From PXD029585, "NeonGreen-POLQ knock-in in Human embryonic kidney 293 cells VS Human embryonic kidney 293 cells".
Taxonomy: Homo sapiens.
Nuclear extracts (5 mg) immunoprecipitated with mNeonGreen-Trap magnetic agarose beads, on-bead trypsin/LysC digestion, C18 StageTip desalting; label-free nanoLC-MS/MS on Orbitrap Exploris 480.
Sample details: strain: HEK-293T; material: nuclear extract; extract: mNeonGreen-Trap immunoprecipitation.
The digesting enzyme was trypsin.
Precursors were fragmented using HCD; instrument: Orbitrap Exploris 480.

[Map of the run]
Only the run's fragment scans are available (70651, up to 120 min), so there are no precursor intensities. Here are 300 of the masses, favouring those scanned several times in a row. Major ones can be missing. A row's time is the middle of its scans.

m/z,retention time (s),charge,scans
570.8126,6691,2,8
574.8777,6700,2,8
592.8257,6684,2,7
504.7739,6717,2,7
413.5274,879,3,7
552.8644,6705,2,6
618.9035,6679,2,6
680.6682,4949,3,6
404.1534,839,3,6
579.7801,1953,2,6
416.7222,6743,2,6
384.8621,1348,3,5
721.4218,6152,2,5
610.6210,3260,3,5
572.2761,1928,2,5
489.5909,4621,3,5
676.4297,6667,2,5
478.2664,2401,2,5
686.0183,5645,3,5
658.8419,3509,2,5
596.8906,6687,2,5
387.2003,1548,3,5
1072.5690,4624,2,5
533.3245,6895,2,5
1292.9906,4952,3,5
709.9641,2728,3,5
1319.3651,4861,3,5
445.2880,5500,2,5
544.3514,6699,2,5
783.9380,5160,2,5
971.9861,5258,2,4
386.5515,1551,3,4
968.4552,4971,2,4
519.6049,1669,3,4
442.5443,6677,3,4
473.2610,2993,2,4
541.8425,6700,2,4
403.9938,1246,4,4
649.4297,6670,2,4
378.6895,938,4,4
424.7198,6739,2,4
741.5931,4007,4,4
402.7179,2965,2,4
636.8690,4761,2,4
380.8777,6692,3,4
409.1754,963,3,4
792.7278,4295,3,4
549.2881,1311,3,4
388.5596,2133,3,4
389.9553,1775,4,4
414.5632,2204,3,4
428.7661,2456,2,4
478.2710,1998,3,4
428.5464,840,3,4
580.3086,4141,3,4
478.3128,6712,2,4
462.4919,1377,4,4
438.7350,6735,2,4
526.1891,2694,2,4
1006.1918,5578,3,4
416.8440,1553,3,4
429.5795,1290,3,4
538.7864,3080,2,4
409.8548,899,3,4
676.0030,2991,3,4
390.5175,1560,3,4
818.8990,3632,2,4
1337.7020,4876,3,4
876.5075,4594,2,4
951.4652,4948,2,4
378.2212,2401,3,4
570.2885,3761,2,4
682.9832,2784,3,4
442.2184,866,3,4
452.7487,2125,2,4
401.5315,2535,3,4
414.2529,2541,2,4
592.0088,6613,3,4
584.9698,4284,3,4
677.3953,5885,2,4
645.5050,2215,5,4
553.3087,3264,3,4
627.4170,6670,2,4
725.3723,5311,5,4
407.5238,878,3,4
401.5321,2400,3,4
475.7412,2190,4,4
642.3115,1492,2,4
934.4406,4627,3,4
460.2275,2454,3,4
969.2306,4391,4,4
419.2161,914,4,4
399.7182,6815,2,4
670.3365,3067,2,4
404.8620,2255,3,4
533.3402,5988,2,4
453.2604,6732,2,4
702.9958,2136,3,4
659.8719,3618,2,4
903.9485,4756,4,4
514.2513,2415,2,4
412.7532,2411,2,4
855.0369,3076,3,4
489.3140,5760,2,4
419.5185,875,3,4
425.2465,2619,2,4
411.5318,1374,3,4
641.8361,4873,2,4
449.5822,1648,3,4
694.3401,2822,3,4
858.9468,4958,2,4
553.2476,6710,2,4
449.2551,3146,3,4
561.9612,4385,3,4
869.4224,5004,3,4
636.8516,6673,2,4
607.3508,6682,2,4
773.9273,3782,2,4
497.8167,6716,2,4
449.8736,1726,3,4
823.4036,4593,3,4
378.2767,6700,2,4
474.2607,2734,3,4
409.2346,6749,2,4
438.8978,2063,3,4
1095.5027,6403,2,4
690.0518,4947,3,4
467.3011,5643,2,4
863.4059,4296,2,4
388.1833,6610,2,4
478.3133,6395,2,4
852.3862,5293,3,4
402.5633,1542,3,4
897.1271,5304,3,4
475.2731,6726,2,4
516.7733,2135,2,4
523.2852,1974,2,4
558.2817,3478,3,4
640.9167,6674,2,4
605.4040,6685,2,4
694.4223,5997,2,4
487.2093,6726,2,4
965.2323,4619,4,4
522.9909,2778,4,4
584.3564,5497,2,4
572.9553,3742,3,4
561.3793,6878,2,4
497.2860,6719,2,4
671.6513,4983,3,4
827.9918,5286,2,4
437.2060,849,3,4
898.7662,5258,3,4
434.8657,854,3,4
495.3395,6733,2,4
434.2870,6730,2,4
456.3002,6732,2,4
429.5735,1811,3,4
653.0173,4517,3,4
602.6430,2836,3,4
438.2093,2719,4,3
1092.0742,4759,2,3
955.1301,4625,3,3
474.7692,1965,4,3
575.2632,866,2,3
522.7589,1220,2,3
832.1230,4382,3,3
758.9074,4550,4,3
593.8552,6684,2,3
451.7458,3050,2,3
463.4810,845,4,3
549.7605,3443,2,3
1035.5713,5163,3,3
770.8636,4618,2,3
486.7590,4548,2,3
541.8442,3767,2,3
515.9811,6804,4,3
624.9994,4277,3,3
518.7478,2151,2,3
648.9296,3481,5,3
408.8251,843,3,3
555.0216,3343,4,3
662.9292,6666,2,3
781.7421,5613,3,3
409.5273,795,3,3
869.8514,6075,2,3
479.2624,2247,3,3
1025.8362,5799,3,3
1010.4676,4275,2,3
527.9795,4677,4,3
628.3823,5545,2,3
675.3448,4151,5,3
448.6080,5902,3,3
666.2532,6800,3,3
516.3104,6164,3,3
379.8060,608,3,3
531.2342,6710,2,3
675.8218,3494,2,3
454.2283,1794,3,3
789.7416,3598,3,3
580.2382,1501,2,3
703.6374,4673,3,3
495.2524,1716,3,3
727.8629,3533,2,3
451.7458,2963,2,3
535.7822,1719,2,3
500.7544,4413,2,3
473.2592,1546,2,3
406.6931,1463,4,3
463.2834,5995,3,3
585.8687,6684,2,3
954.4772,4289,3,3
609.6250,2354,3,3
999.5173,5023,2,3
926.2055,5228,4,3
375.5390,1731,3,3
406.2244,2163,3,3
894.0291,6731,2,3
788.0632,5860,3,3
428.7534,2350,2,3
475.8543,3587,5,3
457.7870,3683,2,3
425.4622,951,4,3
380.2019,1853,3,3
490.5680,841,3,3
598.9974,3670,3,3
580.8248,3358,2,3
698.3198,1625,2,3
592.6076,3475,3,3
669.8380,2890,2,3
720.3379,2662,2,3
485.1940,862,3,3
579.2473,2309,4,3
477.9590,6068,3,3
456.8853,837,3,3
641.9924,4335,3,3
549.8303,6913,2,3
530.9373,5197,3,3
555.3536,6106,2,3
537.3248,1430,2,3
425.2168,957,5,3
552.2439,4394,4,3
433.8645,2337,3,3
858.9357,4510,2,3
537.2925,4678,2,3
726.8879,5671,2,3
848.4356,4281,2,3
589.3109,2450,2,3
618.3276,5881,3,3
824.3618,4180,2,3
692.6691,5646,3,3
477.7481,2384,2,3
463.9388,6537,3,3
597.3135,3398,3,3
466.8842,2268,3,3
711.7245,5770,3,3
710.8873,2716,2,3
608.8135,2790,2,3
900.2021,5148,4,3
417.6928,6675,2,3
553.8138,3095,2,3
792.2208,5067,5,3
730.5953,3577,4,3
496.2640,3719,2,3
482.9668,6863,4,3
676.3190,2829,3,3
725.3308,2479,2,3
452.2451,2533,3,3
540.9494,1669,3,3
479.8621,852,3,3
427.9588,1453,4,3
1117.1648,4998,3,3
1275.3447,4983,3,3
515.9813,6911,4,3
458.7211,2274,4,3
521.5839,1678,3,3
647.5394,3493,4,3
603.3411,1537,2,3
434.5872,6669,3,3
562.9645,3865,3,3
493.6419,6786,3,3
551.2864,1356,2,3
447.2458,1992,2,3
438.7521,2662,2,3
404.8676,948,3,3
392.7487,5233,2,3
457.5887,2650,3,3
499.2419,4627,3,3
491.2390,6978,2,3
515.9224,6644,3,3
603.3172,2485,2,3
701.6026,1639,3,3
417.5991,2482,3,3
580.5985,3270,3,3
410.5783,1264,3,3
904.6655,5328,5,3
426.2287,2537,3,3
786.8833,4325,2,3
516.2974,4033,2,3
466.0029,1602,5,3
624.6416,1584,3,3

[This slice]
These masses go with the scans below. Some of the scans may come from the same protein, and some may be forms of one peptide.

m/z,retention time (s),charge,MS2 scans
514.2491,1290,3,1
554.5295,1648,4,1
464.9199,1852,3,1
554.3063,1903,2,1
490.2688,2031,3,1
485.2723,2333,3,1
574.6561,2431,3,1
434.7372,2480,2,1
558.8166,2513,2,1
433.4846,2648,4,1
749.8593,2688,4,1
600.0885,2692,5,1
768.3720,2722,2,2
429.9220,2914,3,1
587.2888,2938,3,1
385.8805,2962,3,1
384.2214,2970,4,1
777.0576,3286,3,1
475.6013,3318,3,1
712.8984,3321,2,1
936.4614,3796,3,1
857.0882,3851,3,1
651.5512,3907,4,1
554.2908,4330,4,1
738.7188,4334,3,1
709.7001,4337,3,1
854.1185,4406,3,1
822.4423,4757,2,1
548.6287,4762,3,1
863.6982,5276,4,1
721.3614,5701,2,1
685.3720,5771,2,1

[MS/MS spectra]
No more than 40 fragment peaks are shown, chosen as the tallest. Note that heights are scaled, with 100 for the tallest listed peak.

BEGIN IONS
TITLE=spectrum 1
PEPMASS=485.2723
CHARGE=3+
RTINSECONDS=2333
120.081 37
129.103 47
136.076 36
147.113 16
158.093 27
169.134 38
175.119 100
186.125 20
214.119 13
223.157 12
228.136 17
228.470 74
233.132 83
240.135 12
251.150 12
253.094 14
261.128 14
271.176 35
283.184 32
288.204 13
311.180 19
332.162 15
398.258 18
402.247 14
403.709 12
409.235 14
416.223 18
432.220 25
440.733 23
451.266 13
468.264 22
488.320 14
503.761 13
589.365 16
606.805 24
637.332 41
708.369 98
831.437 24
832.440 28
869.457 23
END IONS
Leading candidate: IDHLEKETSLLR (moderate)
From: Centrosomal protein of 290 kDa (CEP290, O15078), if the peptide is right
Assigned peaks: y1-NH3 (158.093), y1 (175.119), b4²⁺ (240.135), y2-NH3 (271.176), y2 (288.204), y10³⁺ (409.235), y4 (488.320), y5 (589.365)

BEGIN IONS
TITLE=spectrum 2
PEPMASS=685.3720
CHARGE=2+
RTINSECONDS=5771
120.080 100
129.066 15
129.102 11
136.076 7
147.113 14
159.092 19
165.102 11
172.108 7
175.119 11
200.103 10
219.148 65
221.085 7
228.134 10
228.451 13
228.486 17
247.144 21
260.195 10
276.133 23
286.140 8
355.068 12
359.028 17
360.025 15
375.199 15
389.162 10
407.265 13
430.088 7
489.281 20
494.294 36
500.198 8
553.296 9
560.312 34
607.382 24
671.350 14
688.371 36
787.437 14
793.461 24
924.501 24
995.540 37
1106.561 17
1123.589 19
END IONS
Leading candidate: VFQAMWLSFLK (very high)
From: Nucleolar complex protein 4 homolog (NOC4L, Q9BVI4)
Assigned peaks: imm F (120.080), y1-H2O (129.102), y1 (147.113), imm W (159.092), QA-CO internal (172.108), QA internal (200.103), a2 (219.148), b2 (247.144), y2 (260.195), FQ internal (276.133), b3 (375.199), AMW internal (389.162), y3 (407.265), y4 (494.294), y9-H2O²⁺ (553.296), y5 (607.382), y6 (793.461), y7 (924.501), y8 (995.540), y9-NH3 (1106.561), y9 (1123.589)

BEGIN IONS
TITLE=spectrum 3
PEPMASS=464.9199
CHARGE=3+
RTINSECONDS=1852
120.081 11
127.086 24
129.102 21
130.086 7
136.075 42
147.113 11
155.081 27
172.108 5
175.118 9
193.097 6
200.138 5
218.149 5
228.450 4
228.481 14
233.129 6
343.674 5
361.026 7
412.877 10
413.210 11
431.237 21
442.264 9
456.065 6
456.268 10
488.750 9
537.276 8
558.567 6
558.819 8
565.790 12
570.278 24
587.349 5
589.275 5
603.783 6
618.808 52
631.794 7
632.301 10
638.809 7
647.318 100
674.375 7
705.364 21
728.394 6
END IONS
Leading candidate: KEAINYSQQLAK (high)
From: Centrosomal protein of 290 kDa (CEP290, O15078)
Assigned peaks: y1-H2O (129.102), y1-NH3 (130.086), imm Y (136.075), y1 (147.113), y2-H2O (200.138), y2 (218.149), b4 (442.264), y5 (587.349), y6 (674.375)

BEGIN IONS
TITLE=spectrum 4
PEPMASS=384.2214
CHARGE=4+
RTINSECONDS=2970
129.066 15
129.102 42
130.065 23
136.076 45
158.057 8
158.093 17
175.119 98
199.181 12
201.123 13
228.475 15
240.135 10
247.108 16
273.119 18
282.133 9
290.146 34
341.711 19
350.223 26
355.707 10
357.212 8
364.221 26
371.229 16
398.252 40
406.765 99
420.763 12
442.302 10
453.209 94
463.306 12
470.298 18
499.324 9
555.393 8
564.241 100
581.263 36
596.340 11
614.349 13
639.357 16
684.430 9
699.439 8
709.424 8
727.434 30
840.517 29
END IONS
Leading candidate: KEIKDILIQYDR (very high)
From: Small ribosomal subunit protein uS9 (RPS16, P62249)
Assigned peaks: imm Y (136.076), y1-NH3 (158.093), y1 (175.119), b2-H2O (240.135), y2-NH3 (273.119), y4-H2O²⁺ (282.133), y2 (290.146), b6-NH3²⁺ (355.707), IKD internal (357.212), b6²⁺ (364.221), b3 (371.229), b7²⁺ (420.763), y3 (453.209), IKDI internal (470.298), b4 (499.324), y4-NH3 (564.241), y4 (581.263), b5-H2O (596.340), b5 (614.349), a6 (699.439), b6-H2O (709.424), b6 (727.434), b7 (840.517)

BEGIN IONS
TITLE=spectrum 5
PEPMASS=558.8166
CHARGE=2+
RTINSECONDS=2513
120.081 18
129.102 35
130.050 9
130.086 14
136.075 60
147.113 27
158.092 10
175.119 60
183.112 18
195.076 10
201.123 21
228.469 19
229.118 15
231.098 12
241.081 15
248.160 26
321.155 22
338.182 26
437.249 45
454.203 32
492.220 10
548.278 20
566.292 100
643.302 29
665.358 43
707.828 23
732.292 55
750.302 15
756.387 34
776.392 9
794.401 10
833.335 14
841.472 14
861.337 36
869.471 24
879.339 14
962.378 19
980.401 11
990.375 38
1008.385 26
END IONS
Leading candidate: DREIEILTK (moderate)
From: Centrosomal protein of 290 kDa (CEP290, O15078), if the peptide is right
Assigned peaks: y1-H2O (129.102), y1-NH3 (130.086), y1 (147.113), y2 (248.160), b5 (643.302), b6 (756.387), a7 (841.472), b7 (869.471)
Probable second peptide in the scan: EEGRYDEEVEVYR (3+, m/z 558.25): y1 (175.119), y2 (338.182), y3 (437.249), y4 (566.292), y5 (665.358), b6 (750.302), y6 (794.401), b8 (1008.385)

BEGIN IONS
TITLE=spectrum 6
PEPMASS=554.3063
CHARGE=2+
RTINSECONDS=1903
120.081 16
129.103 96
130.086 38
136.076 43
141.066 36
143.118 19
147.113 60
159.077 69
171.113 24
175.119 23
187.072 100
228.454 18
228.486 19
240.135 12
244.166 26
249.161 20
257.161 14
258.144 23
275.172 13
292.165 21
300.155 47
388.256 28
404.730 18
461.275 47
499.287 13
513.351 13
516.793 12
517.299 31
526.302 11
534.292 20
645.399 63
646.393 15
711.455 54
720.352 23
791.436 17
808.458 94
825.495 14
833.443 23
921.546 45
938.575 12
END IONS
Leading candidate: GELYKELQK (very high)
From: Aurora kinase B (AURKB, Q96GD4) (or a close relative)
Assigned peaks: y1-H2O (129.103), y1-NH3 (130.086), imm Y (136.076), y1 (147.113), a2 (159.077), b2 (187.072), y2-H2O (257.161), y2-NH3 (258.144), y2 (275.172), YK internal (292.165), b3 (300.155), y3 (388.256), y6²⁺ (404.730), y7²⁺ (461.275), y4-H2O (499.287), y8-H2O²⁺ (516.793), y4 (517.299), ELYK internal (534.292), y5 (645.399), b6 (720.352), y6-NH3 (791.436), y6 (808.458), b7 (833.443), y7 (921.546)
Probable second peptide in the scan: AVLNPTPIKR (2+, m/z 554.85): b2 (171.113), y1 (175.119), y4 (513.351), y6 (711.455), y7 (825.495), y8 (938.575)

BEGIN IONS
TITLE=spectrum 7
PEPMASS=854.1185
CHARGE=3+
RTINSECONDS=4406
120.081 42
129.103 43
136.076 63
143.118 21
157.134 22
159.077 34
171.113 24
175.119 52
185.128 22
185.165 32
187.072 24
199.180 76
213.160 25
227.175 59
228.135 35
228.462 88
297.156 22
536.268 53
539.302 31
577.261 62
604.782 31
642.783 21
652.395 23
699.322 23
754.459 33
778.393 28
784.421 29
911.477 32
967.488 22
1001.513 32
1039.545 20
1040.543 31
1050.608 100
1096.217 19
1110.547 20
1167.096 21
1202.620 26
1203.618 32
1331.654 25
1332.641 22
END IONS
Leading candidate: LILSSKDDEIIEYQQMLHNLR as its M+2 isotope (high)
From: Centrosomal protein of 290 kDa (CEP290, O15078)
Assigned peaks: imm Y (136.076), y1 (175.119), a2 (199.180), b2 (227.175), y4 (539.302), y5 (652.395), y7 (911.477), b9 (1001.513), y8 (1039.545), y8 13C (1040.543), y9 (1202.620), y9 13C (1203.618), y10 (1331.654)

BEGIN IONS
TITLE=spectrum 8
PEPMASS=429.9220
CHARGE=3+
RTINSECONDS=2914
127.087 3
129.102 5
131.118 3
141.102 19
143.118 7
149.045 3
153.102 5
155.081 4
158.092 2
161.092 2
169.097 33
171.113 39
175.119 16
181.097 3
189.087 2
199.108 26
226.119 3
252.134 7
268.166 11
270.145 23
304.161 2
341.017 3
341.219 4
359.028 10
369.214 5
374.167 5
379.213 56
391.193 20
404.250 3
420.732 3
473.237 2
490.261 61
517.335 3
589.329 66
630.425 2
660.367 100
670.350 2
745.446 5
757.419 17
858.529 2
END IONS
Leading candidate: IQSTLDILKEK (high)
From: Centrosomal protein of 290 kDa (CEP290, O15078)
Assigned peaks: y1-H2O (129.102), y3 (404.250), y4 (517.335), y5 (630.425), y6 (745.446), y7 (858.529)

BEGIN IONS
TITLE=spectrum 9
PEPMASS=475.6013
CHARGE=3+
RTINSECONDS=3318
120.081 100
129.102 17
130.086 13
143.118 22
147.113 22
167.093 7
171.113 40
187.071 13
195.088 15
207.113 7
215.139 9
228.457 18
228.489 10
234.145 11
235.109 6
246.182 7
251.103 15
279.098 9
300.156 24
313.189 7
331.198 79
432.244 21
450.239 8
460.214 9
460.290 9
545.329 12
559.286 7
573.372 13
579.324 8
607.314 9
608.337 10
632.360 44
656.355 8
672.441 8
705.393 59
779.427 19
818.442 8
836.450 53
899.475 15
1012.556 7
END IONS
Leading candidate: LGELLGHPSFQVK (very high)
From: Nucleolar complex protein 4 homolog (NOC4L, Q9BVI4)
Assigned peaks: imm F (120.081), y1-H2O (129.102), y1-NH3 (130.086), a2 (143.118), y1 (147.113), GH-CO internal (167.093), b2 (171.113), GE internal (187.071), GH internal (195.088), SF-CO internal (207.113), SF internal (235.109), y2 (246.182), b3 (300.156), y8²⁺ (450.239), PSFQV internal (559.286), y5 (608.337), y12²⁺ (656.355), y6 (705.393), y8 (899.475), y9 (1012.556)
Probable second peptide in the scan: LGFSLTPSK (2+, m/z 475.27): y2 (234.145), y3 (331.198), y4 (432.244), y5 (545.329), y6 (632.360), y7 (779.427), y8 (836.450)

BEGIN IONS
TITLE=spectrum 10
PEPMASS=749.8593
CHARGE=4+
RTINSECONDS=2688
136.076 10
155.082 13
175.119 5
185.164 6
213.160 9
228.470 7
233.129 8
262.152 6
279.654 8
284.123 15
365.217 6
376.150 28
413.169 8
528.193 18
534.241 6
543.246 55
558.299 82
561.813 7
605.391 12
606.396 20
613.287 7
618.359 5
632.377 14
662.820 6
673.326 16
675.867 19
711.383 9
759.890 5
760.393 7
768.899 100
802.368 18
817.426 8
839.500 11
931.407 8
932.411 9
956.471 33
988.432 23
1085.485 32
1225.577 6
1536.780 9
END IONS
Leading candidate: VLVHRPHGPELDADPYDPGEEDPAQSR (very high)
From: Nucleolar complex protein 4 homolog (NOC4L, Q9BVI4)
Assigned peaks: imm Y (136.076), GP internal (155.082), y1 (175.119), a2 (185.164), b2 (213.160), y2 (262.152), y5²⁺ (279.654), GPE internal (284.123), DPY internal (376.150), PGEE internal (413.169), PGEED internal (528.193), y10-H2O²⁺ (534.241), y10²⁺ (543.246), y5 (558.299), b10²⁺ (561.813), b5 (605.391), b11²⁺ (618.359), y6 (673.326), b12²⁺ (675.867), b13²⁺ (711.383), b14-H2O²⁺ (759.890), b14-NH3²⁺ (760.393), b14²⁺ (768.899), y7 (802.368), b15²⁺ (817.426), b7 (839.500), y8 (931.407), y8 13C (932.411), b17²⁺ (956.471), y9 (988.432), y10 (1085.485), b14 (1536.780)

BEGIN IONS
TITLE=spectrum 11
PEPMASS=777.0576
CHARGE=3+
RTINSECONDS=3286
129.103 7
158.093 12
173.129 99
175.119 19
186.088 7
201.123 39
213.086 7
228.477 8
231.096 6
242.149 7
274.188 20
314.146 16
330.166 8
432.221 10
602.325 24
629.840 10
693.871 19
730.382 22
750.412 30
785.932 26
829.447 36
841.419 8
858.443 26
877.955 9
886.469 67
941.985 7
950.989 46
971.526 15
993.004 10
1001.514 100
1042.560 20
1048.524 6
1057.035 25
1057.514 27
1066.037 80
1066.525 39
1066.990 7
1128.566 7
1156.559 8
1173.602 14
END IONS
Leading candidate: NAQLDADKSNVMALQQGIQER (very high)
From: Centrosomal protein of 290 kDa (CEP290, O15078)
Assigned peaks: a2 (158.093), y1 (175.119), b2 (186.088), b3 (314.146), y3 (432.221), y5 (602.325), y6 (730.382), y7-NH3 (841.419), y7 (858.443), y8 (971.526), y9 (1042.560), a11 (1128.566), b11 (1156.559), y10 (1173.602)

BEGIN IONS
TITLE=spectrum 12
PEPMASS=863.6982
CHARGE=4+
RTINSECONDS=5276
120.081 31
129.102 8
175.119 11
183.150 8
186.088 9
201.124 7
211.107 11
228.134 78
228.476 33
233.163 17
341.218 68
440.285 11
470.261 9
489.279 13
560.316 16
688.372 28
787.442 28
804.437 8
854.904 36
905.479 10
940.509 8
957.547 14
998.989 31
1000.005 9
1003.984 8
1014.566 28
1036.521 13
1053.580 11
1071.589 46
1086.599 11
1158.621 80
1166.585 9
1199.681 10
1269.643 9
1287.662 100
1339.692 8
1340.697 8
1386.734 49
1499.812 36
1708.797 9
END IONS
Leading candidate: LFGALLERGELFVGQLPSEEMVMTGSQGATRK (high)
From: Nucleolar complex protein 4 homolog (NOC4L, Q9BVI4)
Assigned peaks: imm F (120.081), y1-H2O (129.102), a2 (233.163), y8 (804.437), y16²⁺ (854.904), y9 (905.479), b9 (957.547), y19²⁺ (1003.984), y10 (1036.521), b10 (1086.599), b11 (1199.681), y16 (1708.797)

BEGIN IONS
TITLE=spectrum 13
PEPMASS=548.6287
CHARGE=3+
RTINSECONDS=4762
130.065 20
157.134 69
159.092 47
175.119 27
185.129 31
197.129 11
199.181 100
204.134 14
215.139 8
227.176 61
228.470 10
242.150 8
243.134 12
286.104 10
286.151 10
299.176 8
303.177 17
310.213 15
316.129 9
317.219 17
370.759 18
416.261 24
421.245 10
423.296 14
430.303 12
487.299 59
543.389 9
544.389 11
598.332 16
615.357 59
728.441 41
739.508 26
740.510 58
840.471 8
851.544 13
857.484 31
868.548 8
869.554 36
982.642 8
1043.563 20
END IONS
Leading candidate: ALESSLWELQALQR (very high)
From: Nucleolar complex protein 4 homolog (NOC4L, Q9BVI4)
Assigned peaks: a2 (157.134), imm W (159.092), y1 (175.119), b2 (185.129), LE-CO internal (215.139), LQ internal (242.150), LE internal (243.134), y2-NH3 (286.151), y2 (303.177), WE internal (316.129), y3 (416.261), y4 (487.299), y5-NH3 (598.332), y5 (615.357), y6 (728.441), y7 (857.484), y8 (1043.563)
Probable second peptide in the scan: LLEPVLLLGK (2+, m/z 547.86): y2 (204.134), b2 (227.176), y3 (317.219), y4 (430.303), y5 (543.389), y7 (739.508), y8 (868.548)

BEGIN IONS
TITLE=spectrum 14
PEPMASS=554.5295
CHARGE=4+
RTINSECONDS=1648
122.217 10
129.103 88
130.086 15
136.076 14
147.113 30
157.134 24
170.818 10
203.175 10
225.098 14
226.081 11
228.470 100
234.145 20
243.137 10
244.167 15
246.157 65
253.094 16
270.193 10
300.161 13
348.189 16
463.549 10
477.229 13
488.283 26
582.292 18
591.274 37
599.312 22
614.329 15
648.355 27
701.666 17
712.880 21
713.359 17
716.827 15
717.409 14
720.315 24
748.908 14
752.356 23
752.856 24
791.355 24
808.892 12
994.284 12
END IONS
Leading candidate: KVNEQLALRNEEAENENSK (very high)
From: Centrosomal protein of 290 kDa (CEP290, O15078)
Assigned peaks: y1-H2O (129.103), y1-NH3 (130.086), y1 (147.113), y2 (234.145), b5²⁺ (300.161), y3 (348.189), y4 (477.229), y15³⁺ (582.292), y5 (591.274), b5 (599.312), b11²⁺ (648.355), b12²⁺ (712.880), y12²⁺ (716.827), y6 (720.315), y13²⁺ (752.356), y13²⁺ 13C (752.856), y7 (791.355), y14²⁺ (808.892)

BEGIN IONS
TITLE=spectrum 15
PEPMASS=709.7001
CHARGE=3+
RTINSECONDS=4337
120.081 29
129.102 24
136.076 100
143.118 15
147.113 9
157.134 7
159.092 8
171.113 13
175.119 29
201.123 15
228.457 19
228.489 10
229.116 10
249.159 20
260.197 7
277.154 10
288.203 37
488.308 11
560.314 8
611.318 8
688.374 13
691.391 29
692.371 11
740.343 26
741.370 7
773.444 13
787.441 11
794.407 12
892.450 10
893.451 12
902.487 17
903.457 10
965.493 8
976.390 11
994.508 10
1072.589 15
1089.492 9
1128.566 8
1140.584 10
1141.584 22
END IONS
Leading candidate: LKDYESGVYGLEDAVVEIK (high)
From: Centrosomal protein of 290 kDa (CEP290, O15078)
Assigned peaks: y1-H2O (129.102), imm Y (136.076), y1 (147.113), y2 (260.197), y4 (488.308), y7 (773.444), y8 (902.487), y10 (1072.589)

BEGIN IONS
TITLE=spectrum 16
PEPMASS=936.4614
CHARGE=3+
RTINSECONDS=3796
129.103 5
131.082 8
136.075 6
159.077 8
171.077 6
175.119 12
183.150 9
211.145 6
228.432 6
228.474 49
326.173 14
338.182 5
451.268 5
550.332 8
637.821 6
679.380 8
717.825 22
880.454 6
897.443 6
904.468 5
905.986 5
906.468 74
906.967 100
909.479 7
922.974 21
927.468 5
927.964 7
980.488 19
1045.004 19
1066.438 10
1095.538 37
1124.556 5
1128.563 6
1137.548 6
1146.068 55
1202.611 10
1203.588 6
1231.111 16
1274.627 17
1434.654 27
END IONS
Leading candidate: SATSGLTTEDLNLTENISQGDRISER (high)
From: Centrosomal protein of 290 kDa (CEP290, O15078)
Assigned peaks: a2 (131.082), b2 (159.077), y1 (175.119), y11²⁺ (637.821), y16²⁺ (922.974), y17²⁺ (980.488), y18²⁺ (1045.004), y19²⁺ (1095.538), y20-NH3²⁺ (1137.548), y20²⁺ (1146.068), y21²⁺ (1202.611), y22²⁺ (1231.111), y11 (1274.627)

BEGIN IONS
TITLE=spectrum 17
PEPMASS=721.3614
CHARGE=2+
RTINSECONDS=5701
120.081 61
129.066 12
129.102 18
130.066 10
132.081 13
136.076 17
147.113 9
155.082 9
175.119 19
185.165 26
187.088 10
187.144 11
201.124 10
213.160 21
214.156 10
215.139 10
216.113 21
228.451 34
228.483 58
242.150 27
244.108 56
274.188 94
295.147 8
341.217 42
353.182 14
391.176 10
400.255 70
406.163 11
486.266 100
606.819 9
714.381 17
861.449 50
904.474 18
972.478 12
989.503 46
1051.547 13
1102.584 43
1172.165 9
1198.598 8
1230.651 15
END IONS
Leading candidate: GWFFEEFVPGVK (high)
From: Tigger transposable element-derived protein 5 (TIGD5, Q53EQ6)
Assigned peaks: imm F (120.081), y1-H2O (129.102), y1 (147.113), a2 (216.113), b2 (244.108), b3 (391.176), y4 (400.255), FEE internal (406.163), y8 (904.474), y9 (1051.547)

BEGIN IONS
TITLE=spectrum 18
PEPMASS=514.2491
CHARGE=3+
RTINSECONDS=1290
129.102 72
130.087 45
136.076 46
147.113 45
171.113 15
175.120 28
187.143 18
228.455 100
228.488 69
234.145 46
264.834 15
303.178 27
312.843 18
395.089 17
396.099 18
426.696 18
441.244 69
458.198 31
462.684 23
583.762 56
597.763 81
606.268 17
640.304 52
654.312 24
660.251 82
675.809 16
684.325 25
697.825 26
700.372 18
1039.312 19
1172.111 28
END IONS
Leading candidate: RGEDSDYRSQLSK (high)
From: Centrosomal protein of 290 kDa (CEP290, O15078)
Assigned peaks: y1-H2O (129.102), y1-NH3 (130.087), imm Y (136.076), y1 (147.113), y2 (234.145), y7²⁺ (441.244), b4 (458.198), b10²⁺ (597.763), b11²⁺ (654.312), b6 (660.251), b12²⁺ (697.825)

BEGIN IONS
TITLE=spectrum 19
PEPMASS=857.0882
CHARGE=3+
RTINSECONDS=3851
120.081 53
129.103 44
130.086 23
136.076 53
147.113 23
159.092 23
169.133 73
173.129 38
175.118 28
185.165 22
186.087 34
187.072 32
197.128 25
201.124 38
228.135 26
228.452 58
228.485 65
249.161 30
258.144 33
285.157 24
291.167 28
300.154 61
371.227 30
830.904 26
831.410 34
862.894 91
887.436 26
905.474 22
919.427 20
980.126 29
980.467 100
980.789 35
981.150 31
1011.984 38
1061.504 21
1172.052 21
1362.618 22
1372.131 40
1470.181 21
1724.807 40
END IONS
Leading candidate: GELFVGQLPSEEMVM[+15.9949]TGSQGATRK as its M+1 isotope (low); else GELFVGQLPSEEM[+15.9949]VMTGSQGATRK as its M+1 isotope (very low)
From: Nucleolar complex protein 4 homolog (NOC4L, Q9BVI4)
Assigned peaks (best match): imm F (120.081), y1-H2O (129.103), y1-NH3 (130.086), y1 (147.113), b2 (187.072), VGQ internal (285.157), b3 (300.154), y16-CH4SO²⁺ (830.904), y16-CH4SO²⁺ 13C (831.410), y16²⁺ (862.894), y17-CH4SO²⁺ (887.436), y9 (905.474), y17²⁺ (919.427), y19²⁺ (1011.984), y20²⁺ (1061.504), y16 (1724.807)

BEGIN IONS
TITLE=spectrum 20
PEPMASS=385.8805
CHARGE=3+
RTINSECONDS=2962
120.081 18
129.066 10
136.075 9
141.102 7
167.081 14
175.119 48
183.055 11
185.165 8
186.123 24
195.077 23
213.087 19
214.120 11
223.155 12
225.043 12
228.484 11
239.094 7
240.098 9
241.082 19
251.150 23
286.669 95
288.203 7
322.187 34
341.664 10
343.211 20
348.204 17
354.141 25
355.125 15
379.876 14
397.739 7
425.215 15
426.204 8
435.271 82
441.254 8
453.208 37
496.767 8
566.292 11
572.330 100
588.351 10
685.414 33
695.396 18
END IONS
Leading candidate: QENVIHLFR (very high)
From: Centrosomal protein of 290 kDa (CEP290, O15078)
Assigned peaks: imm F (120.081), y1 (175.119), NV-CO internal (186.123), NV internal (214.120), IH-CO internal (223.155), b2-H2O (240.098), b2-NH3 (241.082), IH internal (251.150), y4²⁺ (286.669), y2 (322.187), y5²⁺ (343.211), b3-H2O (354.141), b3-NH3 (355.125), prec-H2O³⁺ (379.876), y3 (435.271), y7-NH3²⁺ (441.254), b4-H2O (453.208), b5-H2O (566.292), y4 (572.330), y5 (685.414)

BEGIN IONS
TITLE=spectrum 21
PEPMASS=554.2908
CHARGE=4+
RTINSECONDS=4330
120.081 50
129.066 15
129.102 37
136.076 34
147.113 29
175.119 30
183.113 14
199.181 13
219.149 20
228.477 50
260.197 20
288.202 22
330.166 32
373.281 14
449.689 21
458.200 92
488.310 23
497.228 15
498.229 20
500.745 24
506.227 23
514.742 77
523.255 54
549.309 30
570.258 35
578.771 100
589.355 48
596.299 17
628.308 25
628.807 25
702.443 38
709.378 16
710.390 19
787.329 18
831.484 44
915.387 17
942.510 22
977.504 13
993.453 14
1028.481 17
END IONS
Leading candidate: KENDHYQLQVQELTDLLK (very high)
From: Centrosomal protein of 290 kDa (CEP290, O15078)
Assigned peaks: y1-H2O (129.102), imm Y (136.076), y1 (147.113), y2 (260.197), LTD internal (330.166), y3 (373.281), b7-NH3²⁺ (449.689), b7²⁺ (458.200), y4 (488.310), b8-NH3²⁺ (506.227), b8²⁺ (514.742), b9-NH3²⁺ (570.258), b9²⁺ (578.771), y5 (589.355), b10²⁺ (628.308), b10²⁺ 13C (628.807), y6 (702.443), b6 (787.329), y7 (831.484), b7 (915.387), y8-NH3 (942.510), b8 (1028.481)

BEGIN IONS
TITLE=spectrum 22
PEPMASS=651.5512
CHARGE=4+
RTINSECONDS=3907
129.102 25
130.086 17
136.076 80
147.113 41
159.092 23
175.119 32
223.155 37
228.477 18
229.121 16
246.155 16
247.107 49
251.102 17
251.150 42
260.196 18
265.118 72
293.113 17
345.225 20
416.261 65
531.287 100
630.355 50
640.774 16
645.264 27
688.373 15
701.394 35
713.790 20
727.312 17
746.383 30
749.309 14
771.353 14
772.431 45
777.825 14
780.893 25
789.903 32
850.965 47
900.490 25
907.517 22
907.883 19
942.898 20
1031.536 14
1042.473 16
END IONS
Leading candidate: EYLDYDDTRYHTMQAAVDAVAR (very high)
From: Nucleolar complex protein 4 homolog (NOC4L, Q9BVI4)
Assigned peaks: imm Y (136.076), y1 (175.119), y2 (246.155), a2 (265.118), b2 (293.113), y3 (345.225), y4 (416.261), y5 (531.287), y6 (630.355), y7 (701.394), y8 (772.431), b12-H2O²⁺ (777.825), y9 (900.490), b15-H2O²⁺ (942.898), y10 (1031.536)

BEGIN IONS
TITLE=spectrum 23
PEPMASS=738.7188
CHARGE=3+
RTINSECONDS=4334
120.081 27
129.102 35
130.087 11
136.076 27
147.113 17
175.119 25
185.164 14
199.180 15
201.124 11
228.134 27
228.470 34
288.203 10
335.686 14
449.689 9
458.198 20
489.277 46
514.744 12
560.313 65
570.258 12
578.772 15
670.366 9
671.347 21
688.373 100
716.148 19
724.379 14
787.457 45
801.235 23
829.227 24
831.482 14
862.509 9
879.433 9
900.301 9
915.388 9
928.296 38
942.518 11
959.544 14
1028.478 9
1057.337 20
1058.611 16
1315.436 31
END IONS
Same neutral mass as scan 21, in a different charge state and at about the same time. The peaks in common include that scan's b7, b7²⁺, b8, b8²⁺, b9²⁺, y1 and y7.
Leading candidate: KENDHYQLQVQELTDLLK (high)
From: Centrosomal protein of 290 kDa (CEP290, O15078)
Assigned peaks: y1-H2O (129.102), y1-NH3 (130.087), imm Y (136.076), y1 (147.113), b7-NH3²⁺ (449.689), b7²⁺ (458.198), b8²⁺ (514.744), b9-NH3²⁺ (570.258), b9²⁺ (578.772), y7 (831.482), b7 (915.388), y8-NH3 (942.518), y8 (959.544), b8 (1028.478), y9 (1058.611)

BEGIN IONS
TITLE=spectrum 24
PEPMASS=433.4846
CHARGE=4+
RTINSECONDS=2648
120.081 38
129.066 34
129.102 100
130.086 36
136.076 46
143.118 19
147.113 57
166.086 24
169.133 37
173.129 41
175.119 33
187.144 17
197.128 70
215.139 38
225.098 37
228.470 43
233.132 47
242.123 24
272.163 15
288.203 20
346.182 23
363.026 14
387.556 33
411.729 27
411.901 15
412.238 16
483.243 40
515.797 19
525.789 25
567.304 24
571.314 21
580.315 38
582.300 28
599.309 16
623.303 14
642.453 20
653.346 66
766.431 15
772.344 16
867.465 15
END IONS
Leading candidate: EIESLEEERLDLKK (low)
From: Centrosomal protein of 290 kDa (CEP290, O15078), if the peptide is right
Assigned peaks: y1-H2O (129.102), y1-NH3 (130.086), y1 (147.113), a2 (215.139), y8²⁺ (515.797), y9-H2O²⁺ (571.314), y9²⁺ (580.315)

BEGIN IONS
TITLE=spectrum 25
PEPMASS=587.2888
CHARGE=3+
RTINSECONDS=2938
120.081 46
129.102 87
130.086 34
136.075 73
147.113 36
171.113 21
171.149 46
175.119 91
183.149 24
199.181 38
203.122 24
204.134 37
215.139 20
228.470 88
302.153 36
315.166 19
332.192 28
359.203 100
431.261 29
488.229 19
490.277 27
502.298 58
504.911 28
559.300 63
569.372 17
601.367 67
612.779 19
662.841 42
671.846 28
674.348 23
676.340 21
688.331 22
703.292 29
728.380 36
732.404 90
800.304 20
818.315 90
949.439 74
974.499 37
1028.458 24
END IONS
Leading candidate: SKNEEDDPIMVAVNAK (very high)
From: Centrosomal protein of 290 kDa (CEP290, O15078)
Assigned peaks: y1-H2O (129.102), y1-NH3 (130.086), y1 (147.113), MVA internal (302.153), y3-NH3 (315.166), y3 (332.192), y4 (431.261), y5 (502.298), y6 (601.367), b6 (703.292), y7 (732.404), b7-H2O (800.304), b7 (818.315), b9 (1028.458)

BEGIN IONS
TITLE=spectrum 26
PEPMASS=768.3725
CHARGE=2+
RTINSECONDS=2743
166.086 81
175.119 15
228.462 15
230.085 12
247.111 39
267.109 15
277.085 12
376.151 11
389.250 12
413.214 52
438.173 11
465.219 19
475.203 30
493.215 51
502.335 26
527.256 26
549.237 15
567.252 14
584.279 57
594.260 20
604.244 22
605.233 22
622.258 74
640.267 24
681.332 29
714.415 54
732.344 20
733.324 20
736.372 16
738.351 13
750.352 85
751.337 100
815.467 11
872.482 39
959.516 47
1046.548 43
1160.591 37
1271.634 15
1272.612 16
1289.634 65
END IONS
Leading candidate: VM[+15.9949]ENSSGTPDILTR (very high)
From: Aurora kinase B (AURKB, Q96GD4)
Assigned peaks: y1 (175.119), b2 (247.111), b3 (376.151), y3 (389.250), y4 (502.335), y6 (714.415), prec-CH4SO²⁺ (736.372), y7 (815.467), y8 (872.482), y9 (959.516), y10 (1046.548), y11 (1160.591), y12-H2O (1271.634), y12-NH3 (1272.612), y12 (1289.634)

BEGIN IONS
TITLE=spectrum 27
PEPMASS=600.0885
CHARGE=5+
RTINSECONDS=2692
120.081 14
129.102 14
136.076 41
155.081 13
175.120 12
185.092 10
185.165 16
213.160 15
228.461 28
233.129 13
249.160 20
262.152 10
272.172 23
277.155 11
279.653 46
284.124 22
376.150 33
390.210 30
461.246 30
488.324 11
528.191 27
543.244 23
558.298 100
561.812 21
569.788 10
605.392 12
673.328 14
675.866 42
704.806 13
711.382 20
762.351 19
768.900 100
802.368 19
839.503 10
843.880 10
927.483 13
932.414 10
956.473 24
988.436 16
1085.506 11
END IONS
The same neutral mass as scan 10, at another charge and at about the same time. The peaks in common include that scan's y1, y2, y5, y5²⁺, y6, y7, y9 and y10²⁺.
Leading candidate: VLVHRPHGPELDADPYDPGEEDPAQSR (very high)
From: Nucleolar complex protein 4 homolog (NOC4L, Q9BVI4)
Assigned peaks: imm Y (136.076), GP internal (155.081), y1 (175.120), a2 (185.165), b2 (213.160), y2 (262.152), y5²⁺ (279.653), GPE internal (284.124), DPY internal (376.150), y3 (390.210), y4 (461.246), PGEED internal (528.191), y10²⁺ (543.244), y5 (558.298), b10²⁺ (561.812), b5 (605.392), y6 (673.328), b12²⁺ (675.866), b13²⁺ (711.382), b14²⁺ (768.900), y7 (802.368), b7 (839.503), b17²⁺ (956.473), y9 (988.436)

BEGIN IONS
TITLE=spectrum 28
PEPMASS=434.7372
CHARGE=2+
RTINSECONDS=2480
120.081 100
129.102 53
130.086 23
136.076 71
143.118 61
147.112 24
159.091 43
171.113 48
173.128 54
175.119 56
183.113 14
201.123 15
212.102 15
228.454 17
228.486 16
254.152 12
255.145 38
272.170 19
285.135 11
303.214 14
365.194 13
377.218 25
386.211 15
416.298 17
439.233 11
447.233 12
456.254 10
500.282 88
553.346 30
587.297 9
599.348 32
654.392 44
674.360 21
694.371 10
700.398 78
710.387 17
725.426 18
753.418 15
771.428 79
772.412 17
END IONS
Leading candidate: PPNINWK (very high)
From: Centrosomal protein of 290 kDa (CEP290, O15078)
Assigned peaks: y1-H2O (129.102), y1-NH3 (130.086), y1 (147.112), imm W (159.091), y6²⁺ (386.211), y3 (447.233), y5 (674.360)

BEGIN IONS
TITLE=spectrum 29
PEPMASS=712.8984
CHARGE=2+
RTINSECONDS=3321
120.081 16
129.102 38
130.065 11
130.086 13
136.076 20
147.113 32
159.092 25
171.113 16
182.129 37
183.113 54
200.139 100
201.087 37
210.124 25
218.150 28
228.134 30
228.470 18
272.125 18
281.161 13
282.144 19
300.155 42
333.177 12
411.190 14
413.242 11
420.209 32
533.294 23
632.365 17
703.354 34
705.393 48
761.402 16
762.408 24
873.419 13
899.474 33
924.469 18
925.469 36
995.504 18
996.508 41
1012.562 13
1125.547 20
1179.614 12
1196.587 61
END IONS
Same neutral mass as scan 9, at another charge and at about the same time. The peaks in common include that scan's b2, b3, y1, y6, y8 and y9.
Leading candidate: LGELLGHPSFQVK (very high)
From: Nucleolar complex protein 4 homolog (NOC4L, Q9BVI4)
Assigned peaks: imm F (120.081), y1-H2O (129.102), y1-NH3 (130.086), y1 (147.113), b2 (171.113), b3-H2O (282.144), b3 (300.155), b4 (413.242), y6 (705.393), y8 (899.474), y9 (1012.562), b11 (1179.614)
Probable second peptide in the scan: QVAEAYEVLSDAK (2+, m/z 711.86): y2 (218.150), b2 (228.134), y3 (333.177), y4 (420.209), y5 (533.294), y6 (632.365), y7 (761.402), y8 (924.469), y9 (995.504)

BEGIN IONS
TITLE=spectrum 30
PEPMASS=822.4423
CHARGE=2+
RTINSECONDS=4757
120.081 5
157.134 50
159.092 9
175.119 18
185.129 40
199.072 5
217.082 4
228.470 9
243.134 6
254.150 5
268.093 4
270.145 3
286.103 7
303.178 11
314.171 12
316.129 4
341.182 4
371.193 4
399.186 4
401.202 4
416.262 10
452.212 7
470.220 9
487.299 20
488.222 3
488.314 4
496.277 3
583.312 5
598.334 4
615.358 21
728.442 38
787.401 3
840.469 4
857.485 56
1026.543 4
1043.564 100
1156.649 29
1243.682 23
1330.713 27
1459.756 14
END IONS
The same neutral mass as scan 13, in a different charge state and at about the same time. The peaks in common include scan 13's y1, y2, y3, y4, y5, y6, y7 and y8.
Leading candidate: ALESSLWELQALQR (very high)
From: Nucleolar complex protein 4 homolog (NOC4L, Q9BVI4)
Assigned peaks: a2 (157.134), imm W (159.092), y1 (175.119), b2 (185.129), ES-H2O internal (199.072), ES internal (217.082), LE internal (243.134), y2 (303.178), b3 (314.171), WE internal (316.129), ELQ internal (371.193), b4 (401.202), y3 (416.262), b5-H2O (470.220), y4 (487.299), b6-H2O (583.312), y5-NH3 (598.334), y5 (615.358), y6 (728.442), b7 (787.401), y7 (857.485), y8-NH3 (1026.543), y8 (1043.564), y9 (1156.649), y10 (1243.682), y11 (1330.713), y12 (1459.756)

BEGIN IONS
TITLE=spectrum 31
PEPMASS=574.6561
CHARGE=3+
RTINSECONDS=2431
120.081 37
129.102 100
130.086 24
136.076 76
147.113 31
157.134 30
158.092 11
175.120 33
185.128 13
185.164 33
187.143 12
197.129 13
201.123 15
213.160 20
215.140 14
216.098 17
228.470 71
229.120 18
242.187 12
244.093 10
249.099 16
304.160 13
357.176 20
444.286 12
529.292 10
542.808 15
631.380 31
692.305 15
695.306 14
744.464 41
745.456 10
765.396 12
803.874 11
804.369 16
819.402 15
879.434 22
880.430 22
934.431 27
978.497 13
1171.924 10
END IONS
Leading candidate: AIVHQTDNVIDQLKK (high)
From: Centrosomal protein of 290 kDa (CEP290, O15078)
Assigned peaks: y1-H2O (129.102), y1-NH3 (130.086), y1 (147.113), a2 (157.134), b2 (185.128), IDQ internal (357.176), y5 (631.380), y6 (744.464), b7 (765.396), b8 (879.434), b8 13C (880.430), b9 (978.497)

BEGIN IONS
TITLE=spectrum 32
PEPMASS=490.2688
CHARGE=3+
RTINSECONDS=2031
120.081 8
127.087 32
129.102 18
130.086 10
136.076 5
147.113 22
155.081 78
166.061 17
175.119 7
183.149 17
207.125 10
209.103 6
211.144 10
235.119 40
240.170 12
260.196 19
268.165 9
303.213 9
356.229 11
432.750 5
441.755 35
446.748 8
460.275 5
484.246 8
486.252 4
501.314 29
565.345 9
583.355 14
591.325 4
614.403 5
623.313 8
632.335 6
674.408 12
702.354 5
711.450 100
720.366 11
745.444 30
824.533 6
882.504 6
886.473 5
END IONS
Leading candidate: REPTVSSFYVKR (high)
From: Nucleolar complex protein 4 homolog (NOC4L, Q9BVI4)
Assigned peaks: imm F (120.081), imm Y (136.076), y1 (175.119), y2 (303.213), b4 (484.246), y4 (565.345), y7 (886.473)

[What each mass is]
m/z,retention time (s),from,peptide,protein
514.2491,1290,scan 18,RGEDSDYRSQLSK,CEP290
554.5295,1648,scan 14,KVNEQLALRNEEAENENSK,CEP290
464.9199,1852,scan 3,KEAINYSQQLAK,CEP290
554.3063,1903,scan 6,GELYKELQK,AURKB (or a close relative)
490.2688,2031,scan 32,REPTVSSFYVKR,NOC4L
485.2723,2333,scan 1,IDHLEKETSLLR (uncertain),"CEP290, if the peptide is right"
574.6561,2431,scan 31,AIVHQTDNVIDQLKK,CEP290
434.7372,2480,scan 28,PPNINWK,CEP290
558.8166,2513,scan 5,DREIEILTK (uncertain),"CEP290, if the peptide is right"
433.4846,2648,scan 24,EIESLEEERLDLKK (uncertain),"CEP290, if the peptide is right"
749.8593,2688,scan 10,VLVHRPHGPELDADPYDPGEEDPAQSR,NOC4L
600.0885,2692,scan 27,VLVHRPHGPELDADPYDPGEEDPAQSR,NOC4L
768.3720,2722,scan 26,VM[+15.9949]ENSSGTPDILTR,AURKB
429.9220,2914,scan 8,IQSTLDILKEK,CEP290
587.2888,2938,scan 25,SKNEEDDPIMVAVNAK,CEP290
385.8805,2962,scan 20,QENVIHLFR,CEP290
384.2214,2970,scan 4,KEIKDILIQYDR,RPS16
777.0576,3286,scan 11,NAQLDADKSNVMALQQGIQER,CEP290
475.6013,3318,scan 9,LGELLGHPSFQVK,NOC4L
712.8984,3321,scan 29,LGELLGHPSFQVK,NOC4L
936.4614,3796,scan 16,SATSGLTTEDLNLTENISQGDRISER,CEP290
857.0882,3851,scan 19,GELFVGQLPSEEMVM[+15.9949]TGSQGATRK as its M+1 isotope (site uncertain),NOC4L
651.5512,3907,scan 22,EYLDYDDTRYHTMQAAVDAVAR,NOC4L
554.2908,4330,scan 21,KENDHYQLQVQELTDLLK,CEP290
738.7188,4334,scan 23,KENDHYQLQVQELTDLLK,CEP290
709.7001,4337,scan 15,LKDYESGVYGLEDAVVEIK,CEP290
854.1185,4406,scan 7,LILSSKDDEIIEYQQMLHNLR as its M+2 isotope,CEP290
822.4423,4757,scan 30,ALESSLWELQALQR,NOC4L
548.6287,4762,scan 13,ALESSLWELQALQR,NOC4L
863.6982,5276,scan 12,LFGALLERGELFVGQLPSEEMVMTGSQGATRK,NOC4L
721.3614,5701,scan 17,GWFFEEFVPGVK,TIGD5
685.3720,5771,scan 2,VFQAMWLSFLK,NOC4L

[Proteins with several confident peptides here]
- Scans 2, 9, 10, 12, 13, 19, 22, 27, 29, 30 and 32: 8 peptides of Nucleolar complex protein 4 homolog (NOC4L, Q9BVI4). These scans cover residues 56-87, 103-115, 173-194, 222-233, 251-261 and 403-443 of its 516 residues.
- Scans 3, 7, 8, 11, 14, 15, 16, 18, 20, 21, 23, 25, 28 and 31: 13 peptides of Centrosomal protein of 290 kDa (CEP290, O15078). These scans cover residues 2-8, 45-53, 143-161, 198-210, 262-309, 315-335, 340-360, 409-419, 448-466, 567-592 and 724-735 of its 2479 residues. Scans 1, 5 and 24 may belong here too.
- Scans 6 and 26: 2 peptides of Aurora kinase B (AURKB, Q96GD4). These scans cover residues 57-70 and 160-168 of its 344 residues. 1 of the peptides could also come from a close relative.